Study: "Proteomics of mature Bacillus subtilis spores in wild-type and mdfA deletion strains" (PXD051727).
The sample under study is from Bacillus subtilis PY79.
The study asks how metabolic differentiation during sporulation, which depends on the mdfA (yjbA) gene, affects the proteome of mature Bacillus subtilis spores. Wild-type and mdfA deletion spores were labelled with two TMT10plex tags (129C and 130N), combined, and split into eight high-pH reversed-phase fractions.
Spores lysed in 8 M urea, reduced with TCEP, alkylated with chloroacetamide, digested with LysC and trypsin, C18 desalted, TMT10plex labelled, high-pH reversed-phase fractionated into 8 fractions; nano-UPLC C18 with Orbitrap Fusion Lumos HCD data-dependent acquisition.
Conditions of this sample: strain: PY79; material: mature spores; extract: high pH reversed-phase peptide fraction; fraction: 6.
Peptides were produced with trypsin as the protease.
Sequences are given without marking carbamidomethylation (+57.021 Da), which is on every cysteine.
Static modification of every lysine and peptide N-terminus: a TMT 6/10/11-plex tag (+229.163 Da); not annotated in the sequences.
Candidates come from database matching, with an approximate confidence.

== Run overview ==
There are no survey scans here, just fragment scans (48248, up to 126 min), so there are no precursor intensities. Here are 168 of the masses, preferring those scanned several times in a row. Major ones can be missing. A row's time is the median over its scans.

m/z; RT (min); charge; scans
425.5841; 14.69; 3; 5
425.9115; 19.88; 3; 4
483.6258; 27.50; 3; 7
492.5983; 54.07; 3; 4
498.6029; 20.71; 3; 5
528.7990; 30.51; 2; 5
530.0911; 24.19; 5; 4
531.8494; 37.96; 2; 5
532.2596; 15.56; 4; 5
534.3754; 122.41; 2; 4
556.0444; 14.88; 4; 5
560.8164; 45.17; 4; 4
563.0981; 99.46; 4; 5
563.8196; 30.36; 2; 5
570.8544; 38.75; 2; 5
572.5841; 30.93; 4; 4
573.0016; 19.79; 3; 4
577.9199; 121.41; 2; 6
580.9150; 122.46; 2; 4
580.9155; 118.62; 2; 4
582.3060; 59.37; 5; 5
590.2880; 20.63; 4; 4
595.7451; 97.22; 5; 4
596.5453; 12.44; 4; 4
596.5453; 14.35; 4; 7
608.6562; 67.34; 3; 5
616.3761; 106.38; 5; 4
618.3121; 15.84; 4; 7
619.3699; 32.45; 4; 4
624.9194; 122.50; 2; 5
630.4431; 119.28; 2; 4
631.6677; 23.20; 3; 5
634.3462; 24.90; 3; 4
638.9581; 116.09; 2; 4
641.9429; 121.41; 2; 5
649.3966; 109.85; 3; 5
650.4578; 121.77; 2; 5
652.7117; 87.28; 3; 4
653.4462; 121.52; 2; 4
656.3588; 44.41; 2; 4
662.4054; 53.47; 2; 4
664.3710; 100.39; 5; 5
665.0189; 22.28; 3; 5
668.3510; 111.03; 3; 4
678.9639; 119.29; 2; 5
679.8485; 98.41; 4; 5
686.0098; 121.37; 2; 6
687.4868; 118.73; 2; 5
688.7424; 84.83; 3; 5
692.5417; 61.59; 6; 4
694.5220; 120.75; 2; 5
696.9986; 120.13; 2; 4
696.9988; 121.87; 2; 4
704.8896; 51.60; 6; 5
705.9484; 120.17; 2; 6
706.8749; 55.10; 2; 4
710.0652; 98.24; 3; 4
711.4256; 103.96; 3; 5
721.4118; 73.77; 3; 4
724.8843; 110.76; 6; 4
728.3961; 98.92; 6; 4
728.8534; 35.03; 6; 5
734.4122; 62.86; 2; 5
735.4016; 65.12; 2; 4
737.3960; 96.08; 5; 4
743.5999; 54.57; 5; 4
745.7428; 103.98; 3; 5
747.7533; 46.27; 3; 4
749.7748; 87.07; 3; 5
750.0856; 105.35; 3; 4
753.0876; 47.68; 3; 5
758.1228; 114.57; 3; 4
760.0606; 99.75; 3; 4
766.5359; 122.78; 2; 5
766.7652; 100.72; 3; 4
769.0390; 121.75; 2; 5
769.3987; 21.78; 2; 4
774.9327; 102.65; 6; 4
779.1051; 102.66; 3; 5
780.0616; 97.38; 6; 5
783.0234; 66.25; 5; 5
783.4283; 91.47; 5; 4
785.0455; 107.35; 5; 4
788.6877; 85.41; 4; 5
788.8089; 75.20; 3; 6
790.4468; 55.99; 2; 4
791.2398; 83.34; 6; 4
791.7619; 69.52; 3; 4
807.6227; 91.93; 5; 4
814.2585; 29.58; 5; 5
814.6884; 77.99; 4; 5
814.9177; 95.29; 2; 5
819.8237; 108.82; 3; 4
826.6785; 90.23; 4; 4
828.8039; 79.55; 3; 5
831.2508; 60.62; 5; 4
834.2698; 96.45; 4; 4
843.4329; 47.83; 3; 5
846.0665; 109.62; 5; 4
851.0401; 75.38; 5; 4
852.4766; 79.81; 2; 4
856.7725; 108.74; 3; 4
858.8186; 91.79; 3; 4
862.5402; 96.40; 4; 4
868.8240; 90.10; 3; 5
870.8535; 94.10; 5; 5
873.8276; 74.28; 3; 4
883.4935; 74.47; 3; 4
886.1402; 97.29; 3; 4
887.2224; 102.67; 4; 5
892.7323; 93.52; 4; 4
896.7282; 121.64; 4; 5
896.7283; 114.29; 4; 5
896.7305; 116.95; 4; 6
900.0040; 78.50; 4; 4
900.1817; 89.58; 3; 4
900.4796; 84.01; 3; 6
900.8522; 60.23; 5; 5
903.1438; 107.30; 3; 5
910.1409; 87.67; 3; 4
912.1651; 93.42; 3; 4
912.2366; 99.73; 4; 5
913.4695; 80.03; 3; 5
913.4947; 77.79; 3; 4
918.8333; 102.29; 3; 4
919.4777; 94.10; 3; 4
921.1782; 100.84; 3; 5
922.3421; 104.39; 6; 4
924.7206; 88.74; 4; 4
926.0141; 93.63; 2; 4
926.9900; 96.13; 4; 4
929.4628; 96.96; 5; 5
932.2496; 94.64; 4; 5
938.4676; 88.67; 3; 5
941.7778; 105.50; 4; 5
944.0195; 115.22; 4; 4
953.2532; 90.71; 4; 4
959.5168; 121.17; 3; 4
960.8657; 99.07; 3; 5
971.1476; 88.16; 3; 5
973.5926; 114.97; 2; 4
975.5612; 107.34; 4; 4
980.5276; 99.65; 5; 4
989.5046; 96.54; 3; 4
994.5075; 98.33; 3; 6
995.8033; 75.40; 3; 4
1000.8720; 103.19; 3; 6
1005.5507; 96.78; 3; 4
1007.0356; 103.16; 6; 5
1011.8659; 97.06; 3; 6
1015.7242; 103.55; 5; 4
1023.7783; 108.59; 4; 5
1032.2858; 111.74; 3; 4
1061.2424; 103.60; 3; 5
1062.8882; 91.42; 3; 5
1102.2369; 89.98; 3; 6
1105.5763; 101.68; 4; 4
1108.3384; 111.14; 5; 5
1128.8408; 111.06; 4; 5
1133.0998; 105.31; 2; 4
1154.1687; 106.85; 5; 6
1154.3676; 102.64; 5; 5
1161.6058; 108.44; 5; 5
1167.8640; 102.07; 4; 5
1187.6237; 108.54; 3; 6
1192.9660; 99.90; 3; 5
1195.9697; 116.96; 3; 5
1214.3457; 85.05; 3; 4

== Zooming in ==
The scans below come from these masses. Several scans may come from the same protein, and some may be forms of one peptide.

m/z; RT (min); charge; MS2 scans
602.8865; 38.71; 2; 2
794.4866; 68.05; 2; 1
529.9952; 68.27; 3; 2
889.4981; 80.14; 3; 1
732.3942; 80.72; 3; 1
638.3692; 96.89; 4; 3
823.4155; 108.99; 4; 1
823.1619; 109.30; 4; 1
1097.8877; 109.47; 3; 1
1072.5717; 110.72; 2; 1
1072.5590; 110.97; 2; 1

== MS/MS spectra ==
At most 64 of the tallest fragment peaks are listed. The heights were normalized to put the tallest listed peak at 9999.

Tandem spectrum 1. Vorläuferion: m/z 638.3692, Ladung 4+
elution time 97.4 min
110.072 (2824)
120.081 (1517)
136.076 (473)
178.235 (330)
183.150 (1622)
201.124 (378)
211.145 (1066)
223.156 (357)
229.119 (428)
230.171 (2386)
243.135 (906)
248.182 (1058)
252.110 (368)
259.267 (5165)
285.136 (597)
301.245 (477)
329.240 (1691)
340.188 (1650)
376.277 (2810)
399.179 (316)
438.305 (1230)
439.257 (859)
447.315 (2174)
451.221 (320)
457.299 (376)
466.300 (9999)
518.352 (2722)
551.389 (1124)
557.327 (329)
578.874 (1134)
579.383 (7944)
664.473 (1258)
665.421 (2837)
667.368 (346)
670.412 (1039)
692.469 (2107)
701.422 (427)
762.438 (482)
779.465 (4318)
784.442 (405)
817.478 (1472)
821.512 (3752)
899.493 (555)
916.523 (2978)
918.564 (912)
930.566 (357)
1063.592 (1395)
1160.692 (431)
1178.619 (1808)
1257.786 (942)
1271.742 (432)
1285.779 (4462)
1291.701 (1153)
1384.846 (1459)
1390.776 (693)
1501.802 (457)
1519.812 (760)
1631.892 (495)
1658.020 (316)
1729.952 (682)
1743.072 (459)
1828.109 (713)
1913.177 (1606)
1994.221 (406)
Peptide matches:
- VHLIEPLEVIDFHNFAAK - 99%
Identified fragments: 466.300 -> b2; 579.383 -> b3; 779.465 -> y5; 821.512 -> b5; 916.523 -> y6; 665.421 -> y4; 110.072 -> H immonium; 376.277 -> y1; 518.352 -> y3; 230.171 -> tag ion; 447.315 -> y2; 692.469 -> b4; 1178.619 -> y8; 329.240 -> b1; 340.188 -> internal IEP; 183.150 -> internal PL-CO; 120.081 -> F immonium; 1063.592 -> y7; 664.473 -> a4; 438.305 -> a2; 1291.701 -> y9; 551.389 -> a3; 211.145 -> internal PL; 918.564 -> b6; 243.135 -> internal IE; 439.257 -> internal PLEV; 1519.812 -> y11; 1390.776 -> y10; 1729.952 -> y13; 285.136 -> internal FH; 899.493 -> y6-NH3; 762.438 -> y5-NH3; 301.245 -> a1; 1501.802 -> y11-H2O; 1160.692 -> b8; 229.119 -> internal EV; 201.124 -> internal EV-CO; 252.110 -> internal HN; 667.368 -> internal PLEVID; 399.179 -> internal FHN

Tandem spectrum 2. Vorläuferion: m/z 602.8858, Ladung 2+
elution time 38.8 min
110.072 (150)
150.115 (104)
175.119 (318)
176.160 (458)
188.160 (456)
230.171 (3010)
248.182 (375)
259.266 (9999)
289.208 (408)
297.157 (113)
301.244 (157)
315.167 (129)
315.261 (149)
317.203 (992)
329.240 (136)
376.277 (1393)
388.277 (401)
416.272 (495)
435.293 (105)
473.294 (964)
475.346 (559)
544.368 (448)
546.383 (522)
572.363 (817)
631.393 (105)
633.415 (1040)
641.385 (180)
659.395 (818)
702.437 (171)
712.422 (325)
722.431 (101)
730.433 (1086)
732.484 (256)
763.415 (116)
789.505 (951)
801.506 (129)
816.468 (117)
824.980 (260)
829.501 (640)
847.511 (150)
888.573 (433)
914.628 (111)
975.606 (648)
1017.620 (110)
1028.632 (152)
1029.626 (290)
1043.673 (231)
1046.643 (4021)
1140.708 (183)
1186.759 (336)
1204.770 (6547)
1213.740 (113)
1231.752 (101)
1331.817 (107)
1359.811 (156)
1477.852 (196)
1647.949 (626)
Peptide matches:
- SVGVSAVK - 99%
Identified fragments: 1204.770 -> precursor; 230.171 -> tag ion; 376.277 -> y1; 730.433 -> b6; 633.415 -> y4; 317.203 -> b1; 473.294 -> b3; 789.505 -> y6; 659.395 -> b5; 572.363 -> b4; 829.501 -> b7; 475.346 -> y2; 546.383 -> y3; 416.272 -> b2; 544.368 -> a4; 888.573 -> y7; 289.208 -> a1; 388.277 -> a2; 712.422 -> b6-H2O; 732.484 -> y5; 641.385 -> b5-H2O; 702.437 -> a6; 315.167 -> internal GVSA; 801.506 -> a7

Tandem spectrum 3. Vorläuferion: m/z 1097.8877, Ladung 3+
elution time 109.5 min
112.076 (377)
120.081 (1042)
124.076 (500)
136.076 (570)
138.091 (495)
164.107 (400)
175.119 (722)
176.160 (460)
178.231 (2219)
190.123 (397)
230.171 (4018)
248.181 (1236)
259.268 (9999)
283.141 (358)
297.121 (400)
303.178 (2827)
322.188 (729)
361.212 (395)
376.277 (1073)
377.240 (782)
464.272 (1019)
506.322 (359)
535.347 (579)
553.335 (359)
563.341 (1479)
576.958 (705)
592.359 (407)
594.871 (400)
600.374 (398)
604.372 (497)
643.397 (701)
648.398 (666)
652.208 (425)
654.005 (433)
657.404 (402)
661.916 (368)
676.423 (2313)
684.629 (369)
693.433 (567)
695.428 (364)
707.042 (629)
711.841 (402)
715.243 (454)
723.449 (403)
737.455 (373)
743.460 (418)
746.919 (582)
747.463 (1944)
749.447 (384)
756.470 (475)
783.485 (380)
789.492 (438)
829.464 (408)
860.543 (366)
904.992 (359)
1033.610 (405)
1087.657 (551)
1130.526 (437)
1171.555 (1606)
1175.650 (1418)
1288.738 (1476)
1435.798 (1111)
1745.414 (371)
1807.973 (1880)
Peptide matches:
- FSVLALGDSSYEFFCQTGKEFDQR picked at isotope +2 - 90%
Identified fragments: 230.171 -> tag ion; 303.178 -> y2; 676.423 -> b4; 747.463 -> b5; 563.341 -> b3; 120.081 -> F immonium; 464.272 -> b2; 377.240 -> b1; 175.119 -> y1; 535.347 -> a3; 136.076 -> Y immonium; 860.543 -> b6; 283.141 -> y4++

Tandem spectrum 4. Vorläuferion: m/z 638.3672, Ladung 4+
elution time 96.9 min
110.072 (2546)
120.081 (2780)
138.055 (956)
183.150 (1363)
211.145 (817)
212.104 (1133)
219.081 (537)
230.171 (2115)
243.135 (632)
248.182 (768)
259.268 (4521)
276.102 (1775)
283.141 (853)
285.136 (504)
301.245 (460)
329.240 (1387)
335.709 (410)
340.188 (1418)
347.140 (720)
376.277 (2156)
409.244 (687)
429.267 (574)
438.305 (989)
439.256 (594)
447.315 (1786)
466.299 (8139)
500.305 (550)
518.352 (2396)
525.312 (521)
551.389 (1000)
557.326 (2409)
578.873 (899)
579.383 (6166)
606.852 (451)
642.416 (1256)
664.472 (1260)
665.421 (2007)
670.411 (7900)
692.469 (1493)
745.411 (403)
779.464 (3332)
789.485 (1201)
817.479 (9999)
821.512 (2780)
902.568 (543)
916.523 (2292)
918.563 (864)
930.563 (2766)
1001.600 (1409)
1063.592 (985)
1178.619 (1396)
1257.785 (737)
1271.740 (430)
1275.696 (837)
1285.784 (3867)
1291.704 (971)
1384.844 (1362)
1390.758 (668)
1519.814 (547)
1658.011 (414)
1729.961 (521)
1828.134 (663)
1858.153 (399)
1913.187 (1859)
Same precursor as scan 1. The peaks in common include scan 1's y4, y5, y6, y7, y8, y9, y11 and y13.
Peptide matches:
- VHLIEPLEVIDFHNFAAK - 99%
Identified fragments: 466.299 -> b2; 579.383 -> b3; 779.464 -> y5; 120.081 -> F immonium; 821.512 -> b5; 110.072 -> H immonium; 518.352 -> y3; 916.523 -> y6; 376.277 -> y1; 230.171 -> tag ion; 665.421 -> y4; 447.315 -> y2; 692.469 -> b4; 340.188 -> internal IEP; 1178.619 -> y8; 329.240 -> b1; 183.150 -> internal PL-CO; 664.472 -> a4; 551.389 -> a3; 438.305 -> a2; 1063.592 -> y7; 1291.704 -> y9; 918.563 -> b6; 211.145 -> internal PL; 243.135 -> internal IE; 439.256 -> internal PLEV; 1519.814 -> y11; 1729.961 -> y13; 285.136 -> internal FH; 301.245 -> a1

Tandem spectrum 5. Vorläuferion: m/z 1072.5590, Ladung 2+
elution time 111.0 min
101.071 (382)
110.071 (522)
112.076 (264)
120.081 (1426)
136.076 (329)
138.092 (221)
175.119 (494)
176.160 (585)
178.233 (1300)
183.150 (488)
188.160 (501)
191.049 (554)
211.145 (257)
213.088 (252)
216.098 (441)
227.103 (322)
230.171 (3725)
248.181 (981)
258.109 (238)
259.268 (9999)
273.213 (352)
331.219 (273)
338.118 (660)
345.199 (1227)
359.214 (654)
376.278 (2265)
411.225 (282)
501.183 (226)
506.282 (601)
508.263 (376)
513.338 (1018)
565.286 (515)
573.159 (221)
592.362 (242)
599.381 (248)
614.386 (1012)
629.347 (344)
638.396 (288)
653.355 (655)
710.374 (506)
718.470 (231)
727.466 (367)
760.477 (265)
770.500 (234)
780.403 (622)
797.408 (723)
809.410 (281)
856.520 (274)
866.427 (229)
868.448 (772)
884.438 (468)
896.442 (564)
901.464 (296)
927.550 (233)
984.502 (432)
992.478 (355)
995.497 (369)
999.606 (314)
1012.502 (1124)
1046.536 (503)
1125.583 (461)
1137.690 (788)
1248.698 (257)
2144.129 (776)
Peptide matches:
- DYGPFSVSAQEFVSILR - 90%
Identified fragments: 230.171 -> tag ion; 120.081 -> F immonium; 345.199 -> b1; 2144.129 -> precursor; 868.448 -> a6; 896.442 -> b6; 565.286 -> b3; 175.119 -> y1; 101.071 -> Q immonium; 508.263 -> b2; 995.497 -> b7; 136.076 -> Y immonium; 809.410 -> b5; 1248.698 -> y11
Further peaks fit a co-eluting peptide: EFFGSSQLSQFMDQTNPLAELTHK/3 at m/z 1071.88, with 376.278 -> y1; 506.282 -> b2; 513.338 -> y2; 614.386 -> y3; 653.355 -> b3; 710.374 -> b4; 727.466 -> y4; 797.408 -> b5; 884.438 -> b6; 927.550 -> y6; 1012.502 -> b7; 1125.583 -> b8; 1137.690 -> y8

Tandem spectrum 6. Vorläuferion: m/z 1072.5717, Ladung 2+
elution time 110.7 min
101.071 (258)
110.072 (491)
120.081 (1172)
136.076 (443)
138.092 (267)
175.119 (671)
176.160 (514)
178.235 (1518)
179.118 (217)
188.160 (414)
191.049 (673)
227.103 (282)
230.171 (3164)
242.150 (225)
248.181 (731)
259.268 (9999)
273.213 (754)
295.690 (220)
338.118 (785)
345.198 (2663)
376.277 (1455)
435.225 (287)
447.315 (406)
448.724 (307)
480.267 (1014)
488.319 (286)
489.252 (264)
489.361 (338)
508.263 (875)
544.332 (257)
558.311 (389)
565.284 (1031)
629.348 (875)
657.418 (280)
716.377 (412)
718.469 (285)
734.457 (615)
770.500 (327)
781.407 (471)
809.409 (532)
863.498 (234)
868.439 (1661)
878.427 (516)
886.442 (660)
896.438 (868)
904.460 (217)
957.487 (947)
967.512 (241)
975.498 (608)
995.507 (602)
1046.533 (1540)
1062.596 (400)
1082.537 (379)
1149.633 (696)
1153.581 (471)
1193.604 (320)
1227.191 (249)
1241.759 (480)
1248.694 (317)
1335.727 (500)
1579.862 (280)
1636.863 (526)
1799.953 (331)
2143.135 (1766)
The same precursor as scan 5 and at about the same time. Shared peaks include scan 5's b1, b2, b3, b5, b6, b7, y1 and y11.
Peptide matches:
- DYGPFSVSAQEFVSILR - 90%
Identified fragments: 230.171 -> tag ion; 345.198 -> b1; 868.439 -> a6; 120.081 -> F immonium; 565.284 -> b3; 480.267 -> a2; 508.263 -> b2; 896.438 -> b6; 1149.633 -> y10; 175.119 -> y1; 734.457 -> y6; 995.507 -> b7; 809.409 -> b5; 1636.863 -> y15; 878.427 -> b6-H2O; 1335.727 -> y12; 1153.581 -> b9; 781.407 -> a5; 136.076 -> Y immonium; 1062.596 -> y9; 1082.537 -> b8; 1799.953 -> y16; 1248.694 -> y11; 488.319 -> y4; 1579.862 -> y14; 101.071 -> Q immonium; 967.512 -> a7; 863.498 -> y7

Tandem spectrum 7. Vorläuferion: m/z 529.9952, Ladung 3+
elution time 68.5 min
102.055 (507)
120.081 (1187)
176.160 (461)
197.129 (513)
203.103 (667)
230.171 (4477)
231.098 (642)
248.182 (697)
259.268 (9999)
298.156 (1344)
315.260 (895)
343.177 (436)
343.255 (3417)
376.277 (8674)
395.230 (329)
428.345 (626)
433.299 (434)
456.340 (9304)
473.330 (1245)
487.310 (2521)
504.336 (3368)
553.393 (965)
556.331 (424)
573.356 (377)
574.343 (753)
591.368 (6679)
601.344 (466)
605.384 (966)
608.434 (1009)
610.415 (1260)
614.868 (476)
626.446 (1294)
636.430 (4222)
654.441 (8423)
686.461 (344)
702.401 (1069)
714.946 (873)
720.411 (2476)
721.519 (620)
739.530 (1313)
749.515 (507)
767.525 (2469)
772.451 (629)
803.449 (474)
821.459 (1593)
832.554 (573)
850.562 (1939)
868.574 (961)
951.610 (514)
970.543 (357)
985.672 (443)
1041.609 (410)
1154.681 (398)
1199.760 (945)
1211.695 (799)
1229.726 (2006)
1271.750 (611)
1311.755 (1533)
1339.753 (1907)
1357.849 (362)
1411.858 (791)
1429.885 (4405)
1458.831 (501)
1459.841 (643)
Peptide matches:
- LLPTLTESQK - 99%
Identified fragments: 456.340 -> b2; 376.277 -> y1; 654.441 -> b4; 591.368 -> y3; 230.171 -> tag ion; 636.430 -> b4-H2O; 343.255 -> b1; 504.336 -> y2; 487.310 -> y2-NH3; 720.411 -> y4; 767.525 -> b5; 850.562 -> b6-H2O; 821.459 -> y5; 739.530 -> a5; 626.446 -> a4; 702.401 -> y4-H2O; 553.393 -> b3; 868.574 -> b6; 315.260 -> a1; 574.343 -> y3-NH3; 203.103 -> internal TE-CO; 231.098 -> internal TE; 428.345 -> a2; 102.055 -> E immonium; 749.515 -> b5-H2O; 803.449 -> y5-H2O; 573.356 -> y3-H2O

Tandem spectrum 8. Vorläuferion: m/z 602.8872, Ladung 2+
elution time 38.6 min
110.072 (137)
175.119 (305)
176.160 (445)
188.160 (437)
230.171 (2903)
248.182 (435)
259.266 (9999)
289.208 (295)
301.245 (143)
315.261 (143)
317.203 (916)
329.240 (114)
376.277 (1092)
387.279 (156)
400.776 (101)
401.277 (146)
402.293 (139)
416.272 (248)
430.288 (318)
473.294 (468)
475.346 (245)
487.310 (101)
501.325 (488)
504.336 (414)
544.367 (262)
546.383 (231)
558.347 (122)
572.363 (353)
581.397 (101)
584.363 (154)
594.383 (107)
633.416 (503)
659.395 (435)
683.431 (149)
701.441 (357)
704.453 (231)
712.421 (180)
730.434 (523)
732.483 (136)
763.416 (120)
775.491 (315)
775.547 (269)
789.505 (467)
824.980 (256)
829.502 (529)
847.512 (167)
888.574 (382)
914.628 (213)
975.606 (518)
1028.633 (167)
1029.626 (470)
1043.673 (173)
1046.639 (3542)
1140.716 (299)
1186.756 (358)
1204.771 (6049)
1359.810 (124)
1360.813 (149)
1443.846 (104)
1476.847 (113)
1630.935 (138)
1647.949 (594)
Same precursor as scan 2 and at about the same time. Recurring here: that scan's b7, y1, y2, y3, y4, y5, y6 and y7.
Peptide matches:
- SVGVSAVK - 99%
Identified fragments: 1204.771 -> precursor; 230.171 -> tag ion; 376.277 -> y1; 317.203 -> b1; 829.502 -> b7; 730.434 -> b6; 633.416 -> y4; 473.294 -> b3; 789.505 -> y6; 659.395 -> b5; 888.574 -> y7; 572.363 -> b4; 289.208 -> a1; 544.367 -> a4; 416.272 -> b2; 475.346 -> y2; 546.383 -> y3; 712.421 -> b6-H2O; 732.483 -> y5

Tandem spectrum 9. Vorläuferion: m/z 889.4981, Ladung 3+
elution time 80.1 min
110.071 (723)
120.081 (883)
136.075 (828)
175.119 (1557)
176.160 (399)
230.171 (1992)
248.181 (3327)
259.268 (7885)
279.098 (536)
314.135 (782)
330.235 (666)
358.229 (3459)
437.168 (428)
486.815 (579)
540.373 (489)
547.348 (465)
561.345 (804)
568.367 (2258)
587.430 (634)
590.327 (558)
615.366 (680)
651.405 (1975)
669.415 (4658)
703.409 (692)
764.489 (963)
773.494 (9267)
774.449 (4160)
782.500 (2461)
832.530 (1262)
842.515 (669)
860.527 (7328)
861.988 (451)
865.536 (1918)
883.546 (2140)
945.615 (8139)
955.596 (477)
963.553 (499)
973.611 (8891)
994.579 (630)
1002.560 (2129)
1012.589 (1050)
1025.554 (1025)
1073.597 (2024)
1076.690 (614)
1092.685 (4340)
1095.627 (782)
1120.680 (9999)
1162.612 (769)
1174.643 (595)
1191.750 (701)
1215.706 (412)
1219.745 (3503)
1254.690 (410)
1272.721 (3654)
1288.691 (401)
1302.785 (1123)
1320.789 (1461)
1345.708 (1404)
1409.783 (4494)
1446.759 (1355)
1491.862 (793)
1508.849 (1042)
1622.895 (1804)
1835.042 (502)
Peptide matches:
- KADSIFVTGNTAIDALNTTVR picked at isotope +1 - 99%
Identified fragments: 1120.680 -> b6; 773.494 -> b3; 973.611 -> b5; 945.615 -> a5; 860.527 -> b4; 1092.685 -> a6; 774.449 -> y7; 1219.745 -> b7; 1002.560 -> y9; 1073.597 -> y10; 230.171 -> tag ion; 175.119 -> y1; 1320.789 -> b8; 1345.708 -> y13; 1446.759 -> y14; 832.530 -> a4; 1302.785 -> b8-H2O; 120.081 -> F immonium; 1491.862 -> b10; 1191.750 -> a7; 703.409 -> y6; 842.515 -> b4-H2O; 587.430 -> b1; 1174.643 -> y11; 590.327 -> y5; 955.596 -> b5-H2O; 1288.691 -> y12

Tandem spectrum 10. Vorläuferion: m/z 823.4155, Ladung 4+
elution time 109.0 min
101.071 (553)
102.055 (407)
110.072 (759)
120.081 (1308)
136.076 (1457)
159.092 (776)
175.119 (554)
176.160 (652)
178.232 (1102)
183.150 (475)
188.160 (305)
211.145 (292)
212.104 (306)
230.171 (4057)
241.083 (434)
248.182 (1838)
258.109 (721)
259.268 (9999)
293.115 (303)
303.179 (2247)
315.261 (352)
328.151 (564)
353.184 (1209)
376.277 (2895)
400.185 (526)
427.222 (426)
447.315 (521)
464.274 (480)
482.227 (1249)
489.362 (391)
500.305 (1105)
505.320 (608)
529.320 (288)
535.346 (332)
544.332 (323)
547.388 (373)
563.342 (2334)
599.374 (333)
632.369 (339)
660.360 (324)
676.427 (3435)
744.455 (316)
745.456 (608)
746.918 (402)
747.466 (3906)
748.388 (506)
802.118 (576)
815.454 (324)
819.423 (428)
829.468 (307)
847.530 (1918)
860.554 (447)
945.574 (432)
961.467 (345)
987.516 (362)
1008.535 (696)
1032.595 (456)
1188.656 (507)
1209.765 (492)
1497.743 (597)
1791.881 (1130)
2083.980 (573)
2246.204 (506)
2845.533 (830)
Peptide matches:
- FSVLALGDSSYEFFCQTGKEFDQR picked at isotope +1 - 90%
Identified fragments: 230.171 -> tag ion; 747.466 -> b5; 676.427 -> b4; 563.342 -> b3; 303.179 -> y2; 136.076 -> Y immonium; 120.081 -> F immonium; 1791.881 -> y12; 1497.743 -> y10; 2083.980 -> y14; 175.119 -> y1; 101.071 -> Q immonium; 1188.656 -> b10-H2O; 464.274 -> b2; 1032.595 -> b8; 860.554 -> b6; 102.055 -> E immonium; 535.346 -> a3; 544.332 -> internal GKE

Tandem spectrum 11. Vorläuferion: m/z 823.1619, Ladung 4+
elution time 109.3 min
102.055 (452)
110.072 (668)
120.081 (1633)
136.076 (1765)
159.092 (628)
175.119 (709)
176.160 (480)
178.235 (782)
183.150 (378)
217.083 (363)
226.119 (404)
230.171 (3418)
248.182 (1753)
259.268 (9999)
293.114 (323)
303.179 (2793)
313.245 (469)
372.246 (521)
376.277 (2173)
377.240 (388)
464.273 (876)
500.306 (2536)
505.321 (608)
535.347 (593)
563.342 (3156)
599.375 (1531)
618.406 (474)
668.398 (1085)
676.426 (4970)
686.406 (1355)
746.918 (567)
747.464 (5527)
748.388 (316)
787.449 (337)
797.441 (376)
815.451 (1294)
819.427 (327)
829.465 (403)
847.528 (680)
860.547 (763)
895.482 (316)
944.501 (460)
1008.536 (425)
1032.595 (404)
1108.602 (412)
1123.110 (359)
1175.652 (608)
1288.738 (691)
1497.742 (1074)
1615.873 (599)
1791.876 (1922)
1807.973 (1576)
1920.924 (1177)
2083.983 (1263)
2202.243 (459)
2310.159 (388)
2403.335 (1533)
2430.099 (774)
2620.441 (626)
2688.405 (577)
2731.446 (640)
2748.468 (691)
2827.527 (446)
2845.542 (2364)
Peptide matches:
- FSVLALGDSSYEFFCQTGKEFDQR - 99%
Identified fragments: 747.464 -> b5; 676.426 -> b4; 230.171 -> tag ion; 563.342 -> b3; 303.179 -> y2; 1791.876 -> y12; 136.076 -> Y immonium; 120.081 -> F immonium; 2083.983 -> y14; 1920.924 -> y13; 1497.742 -> y10; 464.273 -> b2; 2430.099 -> y18; 860.547 -> b6; 175.119 -> y1; 535.347 -> a3; 102.055 -> E immonium; 1108.602 -> y7; 1032.595 -> b8; 377.240 -> b1

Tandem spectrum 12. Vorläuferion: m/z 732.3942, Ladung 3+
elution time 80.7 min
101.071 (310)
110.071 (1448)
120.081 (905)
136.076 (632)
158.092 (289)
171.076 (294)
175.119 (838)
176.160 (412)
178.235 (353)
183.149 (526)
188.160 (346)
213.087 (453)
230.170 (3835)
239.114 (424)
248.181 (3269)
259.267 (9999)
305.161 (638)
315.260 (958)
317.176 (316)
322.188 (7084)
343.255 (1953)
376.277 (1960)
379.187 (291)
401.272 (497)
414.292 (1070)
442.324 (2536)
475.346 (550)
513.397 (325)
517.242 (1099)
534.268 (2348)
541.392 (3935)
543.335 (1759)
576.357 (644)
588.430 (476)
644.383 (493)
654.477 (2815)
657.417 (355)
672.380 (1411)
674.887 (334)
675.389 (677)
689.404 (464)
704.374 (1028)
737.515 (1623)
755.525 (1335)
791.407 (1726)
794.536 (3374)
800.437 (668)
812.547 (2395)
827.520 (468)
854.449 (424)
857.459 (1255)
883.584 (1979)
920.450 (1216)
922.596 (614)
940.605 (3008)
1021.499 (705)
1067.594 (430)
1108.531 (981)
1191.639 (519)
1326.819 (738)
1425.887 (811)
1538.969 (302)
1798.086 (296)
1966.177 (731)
Peptide matches:
- IVVLTGAGM[+15.9949]STESGIPDFR - 99%
Identified fragments: 322.188 -> y2; 541.392 -> b3; 230.170 -> tag ion; 794.536 -> b6-H2O; 940.605 -> b8; 654.477 -> b4; 442.324 -> b2; 812.547 -> b6; 534.268 -> y4; 883.584 -> b7; 343.255 -> b1; 791.407 -> y7; 737.515 -> b5-H2O; 755.525 -> b5; 920.450 -> y8; 517.242 -> y4-NH3; 704.374 -> y6; 1108.531 -> y10; 315.260 -> a1; 120.081 -> F immonium; 175.119 -> y1; 1021.499 -> y9; 305.161 -> y2-NH3; 922.596 -> b8-H2O; 213.087 -> internal PD; 513.397 -> a3; 158.092 -> y1-NH3

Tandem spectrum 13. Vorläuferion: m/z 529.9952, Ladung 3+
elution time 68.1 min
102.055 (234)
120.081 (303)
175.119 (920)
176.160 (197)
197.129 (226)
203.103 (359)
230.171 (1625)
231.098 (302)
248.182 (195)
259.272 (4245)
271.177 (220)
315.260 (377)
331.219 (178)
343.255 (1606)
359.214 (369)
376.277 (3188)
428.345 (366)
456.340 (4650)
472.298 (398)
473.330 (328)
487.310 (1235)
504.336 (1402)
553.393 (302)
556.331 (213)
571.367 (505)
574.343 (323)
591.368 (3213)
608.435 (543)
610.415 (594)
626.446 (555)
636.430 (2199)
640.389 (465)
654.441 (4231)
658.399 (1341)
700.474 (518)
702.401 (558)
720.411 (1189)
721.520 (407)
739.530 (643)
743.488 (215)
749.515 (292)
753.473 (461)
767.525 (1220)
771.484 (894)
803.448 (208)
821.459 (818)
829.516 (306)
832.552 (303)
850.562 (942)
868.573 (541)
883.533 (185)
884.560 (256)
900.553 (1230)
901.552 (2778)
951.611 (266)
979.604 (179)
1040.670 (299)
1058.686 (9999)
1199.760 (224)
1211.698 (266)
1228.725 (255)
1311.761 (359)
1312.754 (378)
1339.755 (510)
Same precursor as scan 7 and at about the same time. The peaks in common include scan 7's b4, b5, b6, y1, y2, y3, y4 and y5.
Peptide matches:
- LLPTLTESQK - 99%
Identified fragments: 456.340 -> b2; 654.441 -> b4; 591.368 -> y3; 376.277 -> y1; 636.430 -> b4-H2O; 230.171 -> tag ion; 343.255 -> b1; 504.336 -> y2; 487.310 -> y2-NH3; 767.525 -> b5; 720.411 -> y4; 850.562 -> b6-H2O; 821.459 -> y5; 739.530 -> a5; 702.401 -> y4-H2O; 626.446 -> a4; 868.573 -> b6; 315.260 -> a1; 428.345 -> a2; 203.103 -> internal TE-CO; 574.343 -> y3-NH3; 553.393 -> b3; 231.098 -> internal TE; 749.515 -> b5-H2O; 102.055 -> E immonium; 803.448 -> y5-H2O; 979.604 -> b7-H2O
Further peaks fit a co-eluting peptide: ELVSLLR/2 at m/z 529.84, with 175.119 -> y1; 472.298 -> b2; 571.367 -> b3; 658.399 -> b4; 700.474 -> y6; 771.484 -> b5

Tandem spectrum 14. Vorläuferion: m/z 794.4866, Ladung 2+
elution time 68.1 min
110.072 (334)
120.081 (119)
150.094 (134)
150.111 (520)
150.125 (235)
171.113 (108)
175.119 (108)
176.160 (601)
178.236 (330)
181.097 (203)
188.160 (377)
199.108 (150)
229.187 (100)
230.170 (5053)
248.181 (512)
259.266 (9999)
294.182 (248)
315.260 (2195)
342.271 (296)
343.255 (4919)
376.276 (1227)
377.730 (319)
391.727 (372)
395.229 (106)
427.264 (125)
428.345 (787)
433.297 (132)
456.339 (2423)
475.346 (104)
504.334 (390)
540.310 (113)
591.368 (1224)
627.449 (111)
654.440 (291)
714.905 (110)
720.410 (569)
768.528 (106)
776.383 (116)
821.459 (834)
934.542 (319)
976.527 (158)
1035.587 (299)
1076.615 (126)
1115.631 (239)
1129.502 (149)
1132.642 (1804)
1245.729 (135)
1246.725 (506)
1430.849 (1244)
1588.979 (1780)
The same neutral mass as scan 7, at another charge and at about the same time. Recurring here: that scan's b1, b2, b4, y1, y2, y3, y4 and y5.
Peptide matches:
- LLPTLTESQK - 99%
Identified fragments: 230.170 -> tag ion; 343.255 -> b1; 456.339 -> b2; 315.260 -> a1; 1132.642 -> y8; 376.276 -> y1; 591.368 -> y3; 821.459 -> y5; 428.345 -> a2; 720.410 -> y4; 504.334 -> y2; 934.542 -> y6; 1035.587 -> y7; 654.440 -> b4; 181.097 -> internal PT-H2O; 199.108 -> internal PT; 1245.729 -> y9; 171.113 -> internal PT-CO

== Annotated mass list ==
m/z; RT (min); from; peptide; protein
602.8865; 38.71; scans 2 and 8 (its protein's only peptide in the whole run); SVGVSAVK; dnaE (rests on one peptide)
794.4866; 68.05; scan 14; LLPTLTESQK; cysJ
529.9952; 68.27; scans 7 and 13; LLPTLTESQK; cysJ
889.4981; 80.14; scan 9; KADSIFVTGNTAIDALNTTVR picked at isotope +1; mnaA
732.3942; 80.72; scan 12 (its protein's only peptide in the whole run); IVVLTGAGM[+15.9949]STESGIPDFR; cobB (rests on one peptide)
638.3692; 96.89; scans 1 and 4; VHLIEPLEVIDFHNFAAK; mnaA
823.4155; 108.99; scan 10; FSVLALGDSSYEFFCQTGKEFDQR picked at isotope +1; cysJ
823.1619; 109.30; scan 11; FSVLALGDSSYEFFCQTGKEFDQR; cysJ
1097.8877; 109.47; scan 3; FSVLALGDSSYEFFCQTGKEFDQR picked at isotope +2; cysJ
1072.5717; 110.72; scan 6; DYGPFSVSAQEFVSILR; cysJ
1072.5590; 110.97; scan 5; DYGPFSVSAQEFVSILR; cysJ

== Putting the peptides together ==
- Scans 1, 4 and 9: 2 peptides of UDP-N-acetylglucosamine 2-epimerase (mnaA, P39131). These scans cover residues 165-185 and 259-276 of its 380 residues.
- Scans 3, 5, 6, 7, 10, 11, 13 and 14: 3 peptides of Sulfite reductase [NADPH] flavoprotein alpha-component (cysJ, O32214). These scans cover residues 21-30, 152-175 and 371-387 of its 605 residues.